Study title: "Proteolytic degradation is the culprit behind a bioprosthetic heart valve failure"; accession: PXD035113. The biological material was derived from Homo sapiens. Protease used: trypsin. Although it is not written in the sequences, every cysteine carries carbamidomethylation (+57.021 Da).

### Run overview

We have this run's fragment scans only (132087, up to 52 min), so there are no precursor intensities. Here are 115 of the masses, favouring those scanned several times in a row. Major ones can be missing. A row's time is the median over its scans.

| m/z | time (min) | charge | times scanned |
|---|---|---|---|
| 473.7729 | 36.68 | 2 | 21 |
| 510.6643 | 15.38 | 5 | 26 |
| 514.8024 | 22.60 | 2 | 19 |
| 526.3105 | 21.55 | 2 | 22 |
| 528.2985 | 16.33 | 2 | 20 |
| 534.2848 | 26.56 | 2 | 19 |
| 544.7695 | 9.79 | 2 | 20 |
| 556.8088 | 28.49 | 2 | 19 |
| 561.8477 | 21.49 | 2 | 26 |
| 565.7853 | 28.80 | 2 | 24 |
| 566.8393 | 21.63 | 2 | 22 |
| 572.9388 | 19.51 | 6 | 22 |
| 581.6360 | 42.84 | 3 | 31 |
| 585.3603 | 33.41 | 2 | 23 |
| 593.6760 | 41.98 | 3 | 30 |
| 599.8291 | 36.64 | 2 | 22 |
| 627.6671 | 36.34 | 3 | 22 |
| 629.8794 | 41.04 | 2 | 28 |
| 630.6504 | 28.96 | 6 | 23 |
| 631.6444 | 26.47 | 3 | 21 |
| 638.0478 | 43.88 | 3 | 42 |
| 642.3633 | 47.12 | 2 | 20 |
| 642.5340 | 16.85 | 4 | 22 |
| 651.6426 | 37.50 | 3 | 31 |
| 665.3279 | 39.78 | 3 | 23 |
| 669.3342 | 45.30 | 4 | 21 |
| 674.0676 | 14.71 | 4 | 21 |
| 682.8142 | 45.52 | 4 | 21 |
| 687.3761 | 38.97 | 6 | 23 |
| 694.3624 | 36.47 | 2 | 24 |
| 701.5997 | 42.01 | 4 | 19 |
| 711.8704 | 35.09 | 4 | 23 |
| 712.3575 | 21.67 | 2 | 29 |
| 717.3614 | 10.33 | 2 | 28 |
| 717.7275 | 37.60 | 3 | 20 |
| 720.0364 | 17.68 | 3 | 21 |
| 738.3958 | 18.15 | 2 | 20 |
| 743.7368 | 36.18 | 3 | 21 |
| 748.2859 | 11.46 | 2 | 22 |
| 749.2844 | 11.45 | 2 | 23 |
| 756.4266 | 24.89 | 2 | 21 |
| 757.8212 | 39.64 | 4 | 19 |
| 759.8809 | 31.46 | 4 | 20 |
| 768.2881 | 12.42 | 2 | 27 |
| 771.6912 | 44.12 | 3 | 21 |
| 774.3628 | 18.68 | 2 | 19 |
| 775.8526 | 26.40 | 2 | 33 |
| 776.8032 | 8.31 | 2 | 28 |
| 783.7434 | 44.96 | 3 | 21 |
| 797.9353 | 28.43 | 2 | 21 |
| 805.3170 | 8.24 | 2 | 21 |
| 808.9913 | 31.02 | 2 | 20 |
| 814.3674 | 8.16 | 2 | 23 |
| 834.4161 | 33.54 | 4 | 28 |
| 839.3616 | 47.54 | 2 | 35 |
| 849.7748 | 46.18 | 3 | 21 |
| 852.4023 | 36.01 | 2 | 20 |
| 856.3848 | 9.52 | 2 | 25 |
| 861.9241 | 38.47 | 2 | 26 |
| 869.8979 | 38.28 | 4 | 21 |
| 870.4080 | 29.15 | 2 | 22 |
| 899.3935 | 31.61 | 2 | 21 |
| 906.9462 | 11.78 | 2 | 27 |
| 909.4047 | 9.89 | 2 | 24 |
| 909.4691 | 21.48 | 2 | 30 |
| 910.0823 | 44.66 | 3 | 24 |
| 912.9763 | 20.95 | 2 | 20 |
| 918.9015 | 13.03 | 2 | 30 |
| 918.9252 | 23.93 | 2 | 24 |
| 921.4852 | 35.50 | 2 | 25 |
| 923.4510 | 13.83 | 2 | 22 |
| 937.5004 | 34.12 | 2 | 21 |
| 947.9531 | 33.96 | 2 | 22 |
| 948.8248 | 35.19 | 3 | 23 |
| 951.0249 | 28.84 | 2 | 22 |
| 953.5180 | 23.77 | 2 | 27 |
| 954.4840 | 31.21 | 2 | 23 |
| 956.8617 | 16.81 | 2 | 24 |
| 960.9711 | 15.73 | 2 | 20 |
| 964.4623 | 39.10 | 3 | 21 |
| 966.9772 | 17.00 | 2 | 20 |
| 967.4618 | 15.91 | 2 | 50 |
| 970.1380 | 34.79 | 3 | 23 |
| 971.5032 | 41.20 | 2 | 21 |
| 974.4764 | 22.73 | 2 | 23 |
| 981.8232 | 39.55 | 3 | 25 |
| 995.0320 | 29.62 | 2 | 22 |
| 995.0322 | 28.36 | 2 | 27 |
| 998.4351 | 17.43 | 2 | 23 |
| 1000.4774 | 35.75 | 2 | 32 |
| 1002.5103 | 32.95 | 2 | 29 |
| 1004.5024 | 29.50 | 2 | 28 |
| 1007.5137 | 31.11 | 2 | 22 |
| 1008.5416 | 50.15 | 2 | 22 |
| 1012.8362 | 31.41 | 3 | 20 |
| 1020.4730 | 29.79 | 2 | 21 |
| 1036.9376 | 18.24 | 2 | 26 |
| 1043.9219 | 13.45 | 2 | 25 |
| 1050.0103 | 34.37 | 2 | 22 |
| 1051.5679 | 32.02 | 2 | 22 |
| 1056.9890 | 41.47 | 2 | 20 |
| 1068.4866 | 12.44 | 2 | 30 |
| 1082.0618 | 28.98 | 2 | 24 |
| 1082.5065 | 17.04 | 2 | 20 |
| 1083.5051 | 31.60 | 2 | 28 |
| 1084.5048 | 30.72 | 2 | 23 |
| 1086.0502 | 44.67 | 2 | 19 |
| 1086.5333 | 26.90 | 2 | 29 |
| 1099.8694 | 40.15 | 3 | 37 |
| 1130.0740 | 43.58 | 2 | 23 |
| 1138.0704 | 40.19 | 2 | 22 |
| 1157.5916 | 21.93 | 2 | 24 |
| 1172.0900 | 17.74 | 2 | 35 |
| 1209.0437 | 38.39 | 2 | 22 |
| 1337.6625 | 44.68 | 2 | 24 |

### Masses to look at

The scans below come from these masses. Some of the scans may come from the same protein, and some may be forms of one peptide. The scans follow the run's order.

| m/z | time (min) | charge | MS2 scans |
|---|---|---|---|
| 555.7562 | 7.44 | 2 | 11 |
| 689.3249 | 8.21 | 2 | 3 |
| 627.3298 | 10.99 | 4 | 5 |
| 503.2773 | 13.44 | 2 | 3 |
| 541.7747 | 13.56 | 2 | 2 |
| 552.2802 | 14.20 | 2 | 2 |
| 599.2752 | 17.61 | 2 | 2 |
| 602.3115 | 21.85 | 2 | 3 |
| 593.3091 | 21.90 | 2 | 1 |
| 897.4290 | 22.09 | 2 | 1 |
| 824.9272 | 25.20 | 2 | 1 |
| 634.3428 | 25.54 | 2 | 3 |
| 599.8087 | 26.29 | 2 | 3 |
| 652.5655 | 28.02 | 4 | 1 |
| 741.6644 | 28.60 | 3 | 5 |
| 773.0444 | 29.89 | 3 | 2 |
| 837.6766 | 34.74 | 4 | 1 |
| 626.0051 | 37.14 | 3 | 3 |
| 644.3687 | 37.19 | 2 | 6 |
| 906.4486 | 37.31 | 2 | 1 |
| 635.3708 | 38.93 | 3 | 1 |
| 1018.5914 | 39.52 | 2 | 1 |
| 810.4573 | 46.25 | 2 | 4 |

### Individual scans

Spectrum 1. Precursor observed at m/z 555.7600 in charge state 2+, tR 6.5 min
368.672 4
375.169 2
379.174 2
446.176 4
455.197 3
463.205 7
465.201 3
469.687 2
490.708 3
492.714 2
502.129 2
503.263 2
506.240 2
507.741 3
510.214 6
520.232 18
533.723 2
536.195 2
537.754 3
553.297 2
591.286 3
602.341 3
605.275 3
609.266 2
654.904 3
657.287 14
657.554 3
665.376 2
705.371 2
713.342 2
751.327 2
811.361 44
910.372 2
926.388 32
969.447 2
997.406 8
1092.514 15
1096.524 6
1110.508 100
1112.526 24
What each peak is: 446.176 (y4-NH3); 463.205 (y4); 490.708 (y10-NH3^2); 520.232 (y5); 591.286 (b6); 657.287 (y6); 811.361 (y8); 926.388 (y9); 1110.508 (parent)
Assignment: LADGPHGCAGR
Est. probability: 0.99
Protein: Soluble scavenger receptor cysteine-rich domain-containing protein SSC5D (SSC5D, A1L4H1)

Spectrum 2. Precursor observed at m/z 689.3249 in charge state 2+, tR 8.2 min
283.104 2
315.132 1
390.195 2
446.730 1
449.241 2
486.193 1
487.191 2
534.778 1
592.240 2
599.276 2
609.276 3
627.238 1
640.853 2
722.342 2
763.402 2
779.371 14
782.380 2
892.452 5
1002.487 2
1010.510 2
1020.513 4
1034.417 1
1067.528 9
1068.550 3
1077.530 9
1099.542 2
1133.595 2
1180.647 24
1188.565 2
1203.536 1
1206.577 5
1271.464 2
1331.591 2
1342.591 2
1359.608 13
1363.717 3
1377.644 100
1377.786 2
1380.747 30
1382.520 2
What each peak is: 283.104 (b3-H2O); 315.132 (internal EGQ); 390.195 (y6^2); 446.730 (y7^2); 449.241 (y3); 486.193 (b5); 592.240 (y4-NH3); 599.276 (b6); 609.276 (y4); 722.342 (y5); 779.371 (y6); 892.452 (y7); 1020.513 (y8); 1077.530 (y9); 1188.565 (y10-H2O); 1203.536 (b11); 1206.577 (y10); 1377.644 (parent)
Assignment: GNEGQLGLCHHR
Est. probability: 0.99
Protein: Soluble scavenger receptor cysteine-rich domain-containing protein SSC5D (SSC5D, A1L4H1)

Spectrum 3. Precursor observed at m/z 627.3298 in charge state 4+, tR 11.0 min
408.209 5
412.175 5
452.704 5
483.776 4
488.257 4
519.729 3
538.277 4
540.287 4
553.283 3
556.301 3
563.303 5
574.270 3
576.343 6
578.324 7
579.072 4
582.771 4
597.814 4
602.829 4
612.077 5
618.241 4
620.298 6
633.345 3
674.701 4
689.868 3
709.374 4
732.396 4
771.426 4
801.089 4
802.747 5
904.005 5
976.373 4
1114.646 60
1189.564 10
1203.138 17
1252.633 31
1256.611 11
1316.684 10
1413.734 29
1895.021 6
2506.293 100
What each peak is: 538.277 (b11-H2O^2); 576.343 (y5); 674.701 (y19^3); 771.426 (y14^2); 904.005 (y17^2); 1114.646 (y10); 1203.138 (y23^2); 1316.684 (y12); 1413.734 (y13); 2506.293 (parent)
Assignment: TPDGNKSPAPKPSDLRPGDVSSKR
Est. probability: 0.90
Protein: Caldesmon (CALD1, Q05682)

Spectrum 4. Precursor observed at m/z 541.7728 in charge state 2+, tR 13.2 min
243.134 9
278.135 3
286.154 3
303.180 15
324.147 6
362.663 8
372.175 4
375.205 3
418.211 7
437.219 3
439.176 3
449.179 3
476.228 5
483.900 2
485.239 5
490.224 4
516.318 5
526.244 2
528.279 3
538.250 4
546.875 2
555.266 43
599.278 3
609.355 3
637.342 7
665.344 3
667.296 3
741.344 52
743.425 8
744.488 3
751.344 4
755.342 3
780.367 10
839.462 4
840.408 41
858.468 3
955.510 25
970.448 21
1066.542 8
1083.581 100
What each peak is: 243.134 (b2); 278.135 (y4^2); 286.154 (y2-NH3); 303.180 (y2); 324.147 (internal WH); 362.663 (y5-NH3^2); 418.211 (y3); 439.176 (internal WHD); 476.228 (y7-H2O^2); 485.239 (y7^2); 528.279 (b4); 555.266 (y4); 637.342 (a5); 665.344 (b5); 741.344 (y5); 780.367 (b6); 840.408 (y6)
Assignment: LEVWHDQR
Est. probability: 0.99
Protein: Soluble scavenger receptor cysteine-rich domain-containing protein SSC5D (SSC5D, A1L4H1)

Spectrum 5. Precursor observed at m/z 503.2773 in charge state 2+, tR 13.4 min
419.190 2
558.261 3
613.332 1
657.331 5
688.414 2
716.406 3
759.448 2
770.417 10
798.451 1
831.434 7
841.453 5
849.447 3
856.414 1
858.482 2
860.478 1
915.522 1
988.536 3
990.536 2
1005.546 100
What each peak is: 419.190 (y3); 558.261 (y4-NH3); 657.331 (y5-NH3); 688.414 (a6); 716.406 (b6); 770.417 (y6-NH3); 831.434 (b7); 841.453 (y7-NH3); 858.482 (y7); 1005.546 (parent)
Assignment: FALVREDR
Est. probability: 0.99
Protein: Alpha-1B-glycoprotein (A1BG, P04217)

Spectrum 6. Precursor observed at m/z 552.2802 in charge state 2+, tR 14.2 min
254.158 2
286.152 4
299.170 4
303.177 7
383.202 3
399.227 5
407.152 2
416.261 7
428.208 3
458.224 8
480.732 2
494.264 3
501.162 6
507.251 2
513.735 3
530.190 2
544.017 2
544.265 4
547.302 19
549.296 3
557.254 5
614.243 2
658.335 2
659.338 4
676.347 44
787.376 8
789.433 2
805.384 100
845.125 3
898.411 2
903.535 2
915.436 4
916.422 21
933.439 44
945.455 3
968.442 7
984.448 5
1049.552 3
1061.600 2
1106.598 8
What each peak is: 299.170 (b3); 428.208 (b4); 458.224 (y7-H2O^2); 547.302 (y4); 557.254 (b5); 658.335 (y5-H2O); 676.347 (y5); 787.376 (y6-H2O); 805.384 (y6); 915.436 (y7-H2O); 916.422 (y7-NH3); 933.439 (y7)
Assignment: AVQEETRDR
Est. probability: 0.35
Other candidates: something unlisted [0.65]
Protein: Sialic acid-binding Ig-like lectin 7 (SIGLEC7, Q9Y286) (or a close relative), if the peptide is right

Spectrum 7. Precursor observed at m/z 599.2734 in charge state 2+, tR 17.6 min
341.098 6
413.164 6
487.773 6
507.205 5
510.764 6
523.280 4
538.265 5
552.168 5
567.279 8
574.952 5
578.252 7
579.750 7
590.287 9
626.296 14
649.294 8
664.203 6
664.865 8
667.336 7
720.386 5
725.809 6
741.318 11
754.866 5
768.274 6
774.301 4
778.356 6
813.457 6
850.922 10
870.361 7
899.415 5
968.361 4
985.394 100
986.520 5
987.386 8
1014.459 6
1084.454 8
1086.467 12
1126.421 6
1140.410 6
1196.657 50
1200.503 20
What each peak is: 626.296 (y5); 741.318 (y6); 870.361 (y7); 968.361 (y8-NH3); 985.394 (y8); 1084.454 (y9)
Assignment: LVDEDMNSFK
Est. probability: 0.90
Protein: Inter-alpha-trypsin inhibitor heavy chain H3 (ITIH3, Q06033)

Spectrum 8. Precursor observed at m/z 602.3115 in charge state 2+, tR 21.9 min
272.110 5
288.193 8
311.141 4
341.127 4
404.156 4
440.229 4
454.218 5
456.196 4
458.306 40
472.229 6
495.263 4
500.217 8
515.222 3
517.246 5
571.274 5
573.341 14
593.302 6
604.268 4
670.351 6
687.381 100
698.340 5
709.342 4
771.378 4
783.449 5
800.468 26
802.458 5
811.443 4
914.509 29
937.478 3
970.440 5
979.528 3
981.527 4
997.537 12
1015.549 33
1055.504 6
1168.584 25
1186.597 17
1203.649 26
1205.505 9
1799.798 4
What each peak is: 272.110 (b3-H2O); 404.156 (b4); 458.306 (y4); 500.217 (b5-NH3); 517.246 (b5); 573.341 (y5); 593.302 (parent-H2O^2); 670.351 (y6-NH3); 687.381 (y6); 783.449 (y7-NH3); 800.468 (y7); 914.509 (y8); 997.537 (y9-H2O); 1015.549 (y9)
Assignment: GMTNINDGLLR
Est. probability: 0.99
Protein: Inter-alpha-trypsin inhibitor heavy chain H3 (ITIH3, Q06033)

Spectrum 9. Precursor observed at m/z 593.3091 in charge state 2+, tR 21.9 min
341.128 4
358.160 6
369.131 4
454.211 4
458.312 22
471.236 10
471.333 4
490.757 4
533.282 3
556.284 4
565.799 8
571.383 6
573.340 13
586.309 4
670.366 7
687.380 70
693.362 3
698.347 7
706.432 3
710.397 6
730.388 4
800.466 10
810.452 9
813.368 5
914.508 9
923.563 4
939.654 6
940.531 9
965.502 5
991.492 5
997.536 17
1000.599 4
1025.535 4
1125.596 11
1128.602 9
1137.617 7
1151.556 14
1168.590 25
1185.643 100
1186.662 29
Relative to scan 8, this peptide measures about 18.00 Da lighter. The peaks in common include that scan's y4, y5, y6, y7 and y8. Moved by the same mass: that scan's y9 to 997.536.
What each peak is: 458.312 (y4); 490.757 (y9-NH3^2); 556.284 (y10-NH3^2); 573.340 (y5); 687.380 (y6); 800.466 (y7); 914.508 (y8); 997.536 (y9); 1128.602 (y10)
Assignment: GMT(-18.01)NINDGLLR
Est. probability: 0.90
Protein: Inter-alpha-trypsin inhibitor heavy chain H3 (ITIH3, Q06033)

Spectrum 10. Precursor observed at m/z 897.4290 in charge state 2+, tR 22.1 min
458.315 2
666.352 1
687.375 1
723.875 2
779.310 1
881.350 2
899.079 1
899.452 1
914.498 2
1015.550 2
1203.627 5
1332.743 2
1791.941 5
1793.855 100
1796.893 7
Against scan 8, the neutral mass is about 590.23 Da heavier. The peaks in common include that scan's y4, y6, y8 and y9.
What each peak is: 458.315 (y4); 666.352 (y12^2); 687.375 (y6); 723.875 (y13^2); 779.310 (b7); 914.498 (y8); 1015.550 (y9); 1203.627 (y11); 1793.855 (parent)
Assignment: SMEDKGMTNINDGLLR
Est. probability: 0.90
Protein: Inter-alpha-trypsin inhibitor heavy chain H3 (ITIH3, Q06033)

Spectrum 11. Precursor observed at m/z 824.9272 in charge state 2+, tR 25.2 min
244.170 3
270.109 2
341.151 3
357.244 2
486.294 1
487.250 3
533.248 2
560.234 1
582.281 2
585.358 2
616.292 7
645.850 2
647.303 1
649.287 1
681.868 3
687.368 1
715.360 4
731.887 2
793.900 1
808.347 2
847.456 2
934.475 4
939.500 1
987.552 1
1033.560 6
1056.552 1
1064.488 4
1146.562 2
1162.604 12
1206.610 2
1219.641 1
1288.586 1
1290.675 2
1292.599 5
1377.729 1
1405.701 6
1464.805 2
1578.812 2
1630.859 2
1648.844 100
What each peak is: 244.170 (y2); 270.109 (b3-H2O); 341.151 (b4-H2O); 357.244 (y3); 486.294 (y4); 487.250 (b5); 582.281 (b11^2); 585.358 (y5); 616.292 (b6); 645.850 (y11^2); 687.368 (a7); 715.360 (b7); 731.887 (y13^2); 847.456 (y7); 934.475 (y8); 1033.560 (y9); 1064.488 (b10); 1162.604 (y10); 1290.675 (y11); 1292.599 (b12); 1405.701 (b13); 1648.844 (parent)
Assignment: ADTAKEVSFDVELPK
Est. probability: 0.99
Protein: Inter-alpha-trypsin inhibitor heavy chain H3 (ITIH3, Q06033)

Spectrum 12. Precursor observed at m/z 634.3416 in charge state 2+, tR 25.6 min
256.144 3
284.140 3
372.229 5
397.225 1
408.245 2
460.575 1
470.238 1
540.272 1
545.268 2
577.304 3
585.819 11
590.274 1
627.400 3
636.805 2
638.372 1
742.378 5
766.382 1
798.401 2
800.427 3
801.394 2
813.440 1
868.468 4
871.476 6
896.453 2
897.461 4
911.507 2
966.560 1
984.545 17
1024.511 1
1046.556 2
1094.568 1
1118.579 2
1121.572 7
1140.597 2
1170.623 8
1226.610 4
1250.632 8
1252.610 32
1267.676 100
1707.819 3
What each peak is: 256.144 (a2); 284.140 (b2); 372.229 (y3); 397.225 (b3); 577.304 (y9-NH3^2); 585.819 (y9^2); 627.400 (y5); 868.468 (a7); 871.476 (y7); 896.453 (b7); 984.545 (y8); 1121.572 (b9); 1170.623 (y9); 1267.676 (parent)
Assignment: PWLEDRVPQK
Est. probability: 0.99
Protein: Alpha-actinin-4 (ACTN4, O43707)

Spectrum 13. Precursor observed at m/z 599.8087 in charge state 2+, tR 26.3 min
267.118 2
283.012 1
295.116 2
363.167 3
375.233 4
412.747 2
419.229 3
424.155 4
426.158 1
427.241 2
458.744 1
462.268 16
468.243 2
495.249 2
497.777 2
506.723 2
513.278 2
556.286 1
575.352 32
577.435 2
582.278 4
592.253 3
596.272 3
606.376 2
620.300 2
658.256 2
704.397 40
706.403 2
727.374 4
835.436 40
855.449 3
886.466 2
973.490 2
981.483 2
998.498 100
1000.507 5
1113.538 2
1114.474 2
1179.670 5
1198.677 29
What each peak is: 375.233 (y3); 424.155 (internal YME); 462.268 (y4); 575.352 (y5); 704.397 (y6); 835.436 (y7); 998.498 (y8)
Assignment: TVYMELSSLR
Est. probability: 0.99
Protein: Immunoglobulin heavy variable 1-46 (IGHV1-46, P01743)

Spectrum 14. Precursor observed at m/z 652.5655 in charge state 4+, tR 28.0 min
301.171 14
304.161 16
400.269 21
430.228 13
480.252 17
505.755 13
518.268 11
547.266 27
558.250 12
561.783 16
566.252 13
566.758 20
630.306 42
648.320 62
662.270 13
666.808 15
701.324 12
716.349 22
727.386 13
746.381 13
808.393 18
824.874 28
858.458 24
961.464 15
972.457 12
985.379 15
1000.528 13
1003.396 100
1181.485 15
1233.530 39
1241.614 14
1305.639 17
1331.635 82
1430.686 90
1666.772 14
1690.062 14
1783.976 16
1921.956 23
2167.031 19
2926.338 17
What each peak is: 304.161 (y2); 480.252 (b8^2); 547.266 (b4); 566.252 (y9^2); 630.306 (b5-H2O); 648.320 (b5); 662.270 (y5); 824.874 (y14^2); 858.458 (b7); 985.379 (y8-H2O); 1003.396 (y8); 1430.686 (y12)
Assignment: YHFVTPLTSMVVTKPEDNEDER
Est. probability: 0.90
Protein: Inter-alpha-trypsin inhibitor heavy chain H3 (ITIH3, Q06033)

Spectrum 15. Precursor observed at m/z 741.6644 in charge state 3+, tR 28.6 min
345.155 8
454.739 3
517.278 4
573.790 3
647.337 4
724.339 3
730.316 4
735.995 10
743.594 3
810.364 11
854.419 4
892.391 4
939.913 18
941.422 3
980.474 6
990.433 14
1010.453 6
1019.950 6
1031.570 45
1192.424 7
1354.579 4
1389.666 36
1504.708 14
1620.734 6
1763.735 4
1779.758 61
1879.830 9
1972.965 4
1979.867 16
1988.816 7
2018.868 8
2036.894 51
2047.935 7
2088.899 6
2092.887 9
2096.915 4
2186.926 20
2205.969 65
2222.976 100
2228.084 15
What each peak is: 345.155 (b3); 573.790 (y10^2); 647.337 (y6); 735.995 (parent-NH3^3); 810.364 (y14^2); 939.913 (y16^2); 990.433 (y17^2); 1010.453 (y18-NH3^2); 1192.424 (b10); 1389.666 (y12); 1504.708 (y13); 1779.758 (y15); 1979.867 (y17); 2018.868 (y18-H2O); 2036.894 (y18); 2222.976 (parent)
Assignment: WGTVCDDGWDLRDAAVACR
Est. probability: 0.99
Protein: Soluble scavenger receptor cysteine-rich domain-containing protein SSC5D (SSC5D, A1L4H1)

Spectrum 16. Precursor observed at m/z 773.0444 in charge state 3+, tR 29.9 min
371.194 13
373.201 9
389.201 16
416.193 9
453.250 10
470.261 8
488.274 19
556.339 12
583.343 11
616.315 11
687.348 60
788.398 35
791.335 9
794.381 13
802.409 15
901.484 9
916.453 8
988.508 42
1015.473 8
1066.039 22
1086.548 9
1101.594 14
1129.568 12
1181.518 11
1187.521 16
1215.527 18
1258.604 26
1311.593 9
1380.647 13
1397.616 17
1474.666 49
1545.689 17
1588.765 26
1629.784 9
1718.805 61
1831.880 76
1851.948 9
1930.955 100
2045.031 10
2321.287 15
What each peak is: none
Assignment: none found

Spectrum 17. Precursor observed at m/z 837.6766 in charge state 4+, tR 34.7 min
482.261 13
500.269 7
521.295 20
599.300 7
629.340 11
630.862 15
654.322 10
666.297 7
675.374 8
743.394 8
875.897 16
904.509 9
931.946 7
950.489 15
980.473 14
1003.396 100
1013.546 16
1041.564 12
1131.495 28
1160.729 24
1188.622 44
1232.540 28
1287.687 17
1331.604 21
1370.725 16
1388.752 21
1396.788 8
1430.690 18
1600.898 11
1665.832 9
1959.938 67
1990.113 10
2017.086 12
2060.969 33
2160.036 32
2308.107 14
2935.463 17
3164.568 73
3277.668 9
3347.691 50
Compared with scan 14, the neutral mass is about 740.44 Da heavier. Recurring here: that scan's y8 and y12. Moved by the same mass: scan 14's b4 to 1287.687 (b11 here), b5 to 1388.752 (b12 here).
What each peak is: 482.261 (b5-H2O); 500.269 (b5); 521.295 (b9^2); 666.297 (y11^2); 743.394 (b13^2); 904.509 (b8); 931.946 (y16^2); 950.489 (b17-H2O^2); 980.473 (y17^2); 1003.396 (y8); 1041.564 (b9); 1131.495 (y9); 1188.622 (b10); 1232.540 (y10); 1287.687 (b11); 1331.604 (y11); 1370.725 (b12-H2O); 1388.752 (b12); 1430.690 (y12); 1959.938 (y17); 2017.086 (b18); 2060.969 (y18); 2160.036 (y19); 2935.463 (y25); 3347.691 (parent)
Assignment: ALDLSLKYHFVTPLTSMVVTKPEDNEDER
Est. probability: 0.90
Protein: Inter-alpha-trypsin inhibitor heavy chain H3 (ITIH3, Q06033)

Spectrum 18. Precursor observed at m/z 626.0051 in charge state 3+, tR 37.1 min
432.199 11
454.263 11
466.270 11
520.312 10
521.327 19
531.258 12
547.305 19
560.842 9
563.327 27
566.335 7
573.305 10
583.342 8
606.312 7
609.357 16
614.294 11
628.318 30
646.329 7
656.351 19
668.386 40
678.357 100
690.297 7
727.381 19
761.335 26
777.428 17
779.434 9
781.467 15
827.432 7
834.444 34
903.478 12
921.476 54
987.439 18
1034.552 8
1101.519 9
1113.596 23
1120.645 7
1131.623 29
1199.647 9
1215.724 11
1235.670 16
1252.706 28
What each peak is: 454.263 (internal PLSGV); 563.327 (y4); 656.351 (b6-H2O); 678.357 (y5); 727.381 (b7-H2O); 777.428 (y6); 834.444 (y7); 903.478 (y8-H2O); 921.476 (y8); 1034.552 (y9); 1113.596 (y10-H2O); 1131.623 (y10)
Assignment: VTLTCVAPLSGVDFQLR
Est. probability: 0.90
Protein: Alpha-1B-glycoprotein (A1BG, P04217)

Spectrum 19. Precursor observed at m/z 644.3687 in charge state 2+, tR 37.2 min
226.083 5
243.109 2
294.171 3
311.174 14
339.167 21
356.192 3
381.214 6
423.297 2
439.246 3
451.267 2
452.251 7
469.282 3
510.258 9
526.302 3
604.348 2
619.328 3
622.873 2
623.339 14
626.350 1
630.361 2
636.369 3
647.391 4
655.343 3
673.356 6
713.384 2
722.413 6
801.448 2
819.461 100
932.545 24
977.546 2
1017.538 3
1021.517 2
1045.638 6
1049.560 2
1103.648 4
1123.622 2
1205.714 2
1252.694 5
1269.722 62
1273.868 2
What each peak is: 226.083 (b2-NH3); 243.109 (b2); 339.167 (b3-NH3); 356.192 (b3); 451.267 (b4-H2O); 452.251 (b4-NH3); 469.282 (b4); 619.328 (y5); 801.448 (y7-H2O); 819.461 (y7); 932.545 (y8); 1045.638 (y9)
Assignment: NQLIISNAKMR
Est. probability: 0.90
Protein: Dynein axonemal heavy chain 1 (DNAH1, Q9P2D7)

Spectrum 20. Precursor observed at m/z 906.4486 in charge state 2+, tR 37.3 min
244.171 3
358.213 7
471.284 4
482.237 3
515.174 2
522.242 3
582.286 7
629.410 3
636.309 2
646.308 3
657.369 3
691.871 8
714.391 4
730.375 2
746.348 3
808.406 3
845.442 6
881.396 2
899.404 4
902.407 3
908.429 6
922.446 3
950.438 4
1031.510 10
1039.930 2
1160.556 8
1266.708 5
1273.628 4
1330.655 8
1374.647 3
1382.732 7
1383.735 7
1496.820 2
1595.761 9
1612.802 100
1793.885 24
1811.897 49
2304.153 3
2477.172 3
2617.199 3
What each peak is: 482.237 (b5); 522.242 (b6-NH3); 657.369 (y7); 714.391 (y8); 845.442 (y9); 950.438 (b9-NH3); 1031.510 (y10); 1160.556 (y11); 1273.628 (y12); 1330.655 (y13); 1595.761 (y16-NH3); 1612.802 (y16); 1811.897 (parent)
Assignment: QAPGQGLEWMGIINPSGG
Est. probability: 0.70
Other candidates: something unlisted [0.30]
Protein: Immunoglobulin heavy variable 1-46 (IGHV1-46, P01743), if the peptide is right

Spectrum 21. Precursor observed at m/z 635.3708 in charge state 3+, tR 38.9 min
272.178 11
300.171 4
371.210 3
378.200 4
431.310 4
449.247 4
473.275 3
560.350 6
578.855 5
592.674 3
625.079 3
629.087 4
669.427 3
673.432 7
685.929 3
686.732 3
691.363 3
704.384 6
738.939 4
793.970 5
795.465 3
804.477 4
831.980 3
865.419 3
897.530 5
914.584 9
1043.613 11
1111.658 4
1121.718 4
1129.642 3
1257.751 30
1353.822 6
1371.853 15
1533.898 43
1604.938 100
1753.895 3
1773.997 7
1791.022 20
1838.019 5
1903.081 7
What each peak is: 272.178 (a2); 300.171 (b2); 371.210 (b3); 378.200 (internal YLT); 431.310 (y3); 560.350 (y4); 578.855 (y9^2); 673.432 (y5); 685.929 (y11^2); 793.970 (y13-H2O^2); 914.584 (y7); 1043.613 (y8); 1257.751 (y10); 1353.822 (y11-NH3); 1533.898 (y12); 1604.938 (y13); 1773.997 (y14-NH3); 1791.022 (y14)
Assignment: LWAYLTIEQLLEKRK
Est. probability: 0.99
Protein: Inter-alpha-trypsin inhibitor heavy chain H3 (ITIH3, Q06033)

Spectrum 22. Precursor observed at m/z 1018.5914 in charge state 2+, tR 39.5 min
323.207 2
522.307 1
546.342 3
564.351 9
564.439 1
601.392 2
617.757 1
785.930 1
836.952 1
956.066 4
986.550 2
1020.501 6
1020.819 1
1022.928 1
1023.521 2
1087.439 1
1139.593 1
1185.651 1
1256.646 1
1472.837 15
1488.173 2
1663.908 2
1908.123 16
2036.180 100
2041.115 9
What each peak is: 323.207 (internal PPK); 546.342 (b6-H2O); 564.351 (b6); 601.392 (y5); 1472.837 (y14); 1663.908 (b17); 1908.123 (y18); 2036.180 (parent)
Assignment: GAPPKIPGGATLVFEVELLK
Est. probability: 0.60
Other candidates: something unlisted [0.40]
Protein: Peptidyl-prolyl cis-trans isomerase FKBP2 (FKBP2, P26885), if the peptide is right

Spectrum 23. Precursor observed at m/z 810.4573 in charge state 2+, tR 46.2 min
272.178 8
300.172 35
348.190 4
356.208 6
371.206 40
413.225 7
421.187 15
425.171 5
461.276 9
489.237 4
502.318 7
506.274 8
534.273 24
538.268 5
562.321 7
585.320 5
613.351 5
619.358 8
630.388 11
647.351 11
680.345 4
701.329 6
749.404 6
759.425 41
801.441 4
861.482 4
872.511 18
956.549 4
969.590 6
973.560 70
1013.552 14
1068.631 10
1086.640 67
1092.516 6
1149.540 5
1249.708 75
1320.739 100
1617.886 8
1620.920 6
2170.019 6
Relative to scan 21, this peptide measures about 284.19 Da lighter. Shared peaks include scan 21's b2 and b3. Moved by the same mass: that scan's y7 to 630.388 (y5 here), y8 to 759.425 (y6 here), y10 to 973.560 (y8 here), y12 to 1249.708 (y10 here), y13 to 1320.739 (y11 here).
What each peak is: 272.178 (a2); 300.172 (b2); 348.190 (internal AYL); 371.206 (b3); 421.187 (internal WAY); 502.318 (y4); 506.274 (a4); 534.273 (b4); 613.351 (y5-NH3); 619.358 (a5); 630.388 (y5); 647.351 (b5); 759.425 (y6); 801.441 (parent-H2O^2); 861.482 (b7); 872.511 (y7); 956.549 (y8-NH3); 973.560 (y8); 1068.631 (y9-H2O); 1086.640 (y9); 1249.708 (y10); 1320.739 (y11)
Assignment: LWAYLTIEQLLEK
Est. probability: 0.99
Protein: Inter-alpha-trypsin inhibitor heavy chain H3 (ITIH3, Q06033)

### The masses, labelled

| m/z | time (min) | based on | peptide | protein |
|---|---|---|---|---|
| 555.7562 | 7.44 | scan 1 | LADGPHGCAGR | SSC5D |
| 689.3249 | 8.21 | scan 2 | GNEGQLGLCHHR | SSC5D |
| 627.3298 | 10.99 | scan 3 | TPDGNKSPAPKPSDLRPGDVSSKR | CALD1 |
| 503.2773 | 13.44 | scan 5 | FALVREDR | A1BG |
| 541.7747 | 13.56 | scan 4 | LEVWHDQR | SSC5D |
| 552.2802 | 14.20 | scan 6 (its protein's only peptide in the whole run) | AVQEETRDR (only a guess) | SIGLEC7 (or a close relative), if the peptide is right (rests on one peptide) |
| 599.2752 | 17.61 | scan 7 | LVDEDMNSFK | ITIH3 |
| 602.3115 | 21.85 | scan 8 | GMTNINDGLLR | ITIH3 |
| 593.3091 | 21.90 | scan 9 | GMT(-18.01)NINDGLLR | ITIH3 |
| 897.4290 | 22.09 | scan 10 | SMEDKGMTNINDGLLR | ITIH3 |
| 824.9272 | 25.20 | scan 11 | ADTAKEVSFDVELPK | ITIH3 |
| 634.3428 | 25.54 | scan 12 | PWLEDRVPQK | ACTN4 |
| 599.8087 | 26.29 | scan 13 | TVYMELSSLR | IGHV1-46 |
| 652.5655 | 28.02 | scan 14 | YHFVTPLTSMVVTKPEDNEDER | ITIH3 |
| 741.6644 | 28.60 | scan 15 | WGTVCDDGWDLRDAAVACR | SSC5D |
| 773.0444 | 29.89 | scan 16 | no label | - |
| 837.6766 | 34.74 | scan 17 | ALDLSLKYHFVTPLTSMVVTKPEDNEDER | ITIH3 |
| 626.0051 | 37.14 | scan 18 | VTLTCVAPLSGVDFQLR | A1BG |
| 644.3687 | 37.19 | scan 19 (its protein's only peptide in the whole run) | NQLIISNAKMR | DNAH1 (rests on one peptide) |
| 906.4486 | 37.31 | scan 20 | QAPGQGLEWMGIINPSGG (uncertain) | IGHV1-46, if the peptide is right |
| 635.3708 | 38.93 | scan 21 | LWAYLTIEQLLEKRK | ITIH3 |
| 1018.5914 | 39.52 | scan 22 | GAPPKIPGGATLVFEVELLK (uncertain) | FKBP2, if the peptide is right |
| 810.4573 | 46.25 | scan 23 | LWAYLTIEQLLEK | ITIH3 |

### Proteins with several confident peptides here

- Scans 1, 2, 4 and 15: 4 peptides of Soluble scavenger receptor cysteine-rich domain-containing protein SSC5D (SSC5D, A1L4H1). These scans cover residues 22-32, 41-59, 91-102 and 480-487 of its 1573 residues.
- Scans 5 and 18: 2 peptides of Alpha-1B-glycoprotein (A1BG, P04217). These scans cover residues 228-244 and 334-341 of its 495 residues.
- Scans 7, 8, 9, 10, 11, 14, 17, 21 and 23: 8 peptides of Inter-alpha-trypsin inhibitor heavy chain H3 (ITIH3, Q06033). These scans cover residues 71-85, 353-368, 507-516, 557-571 and 585-613 of its 890 residues.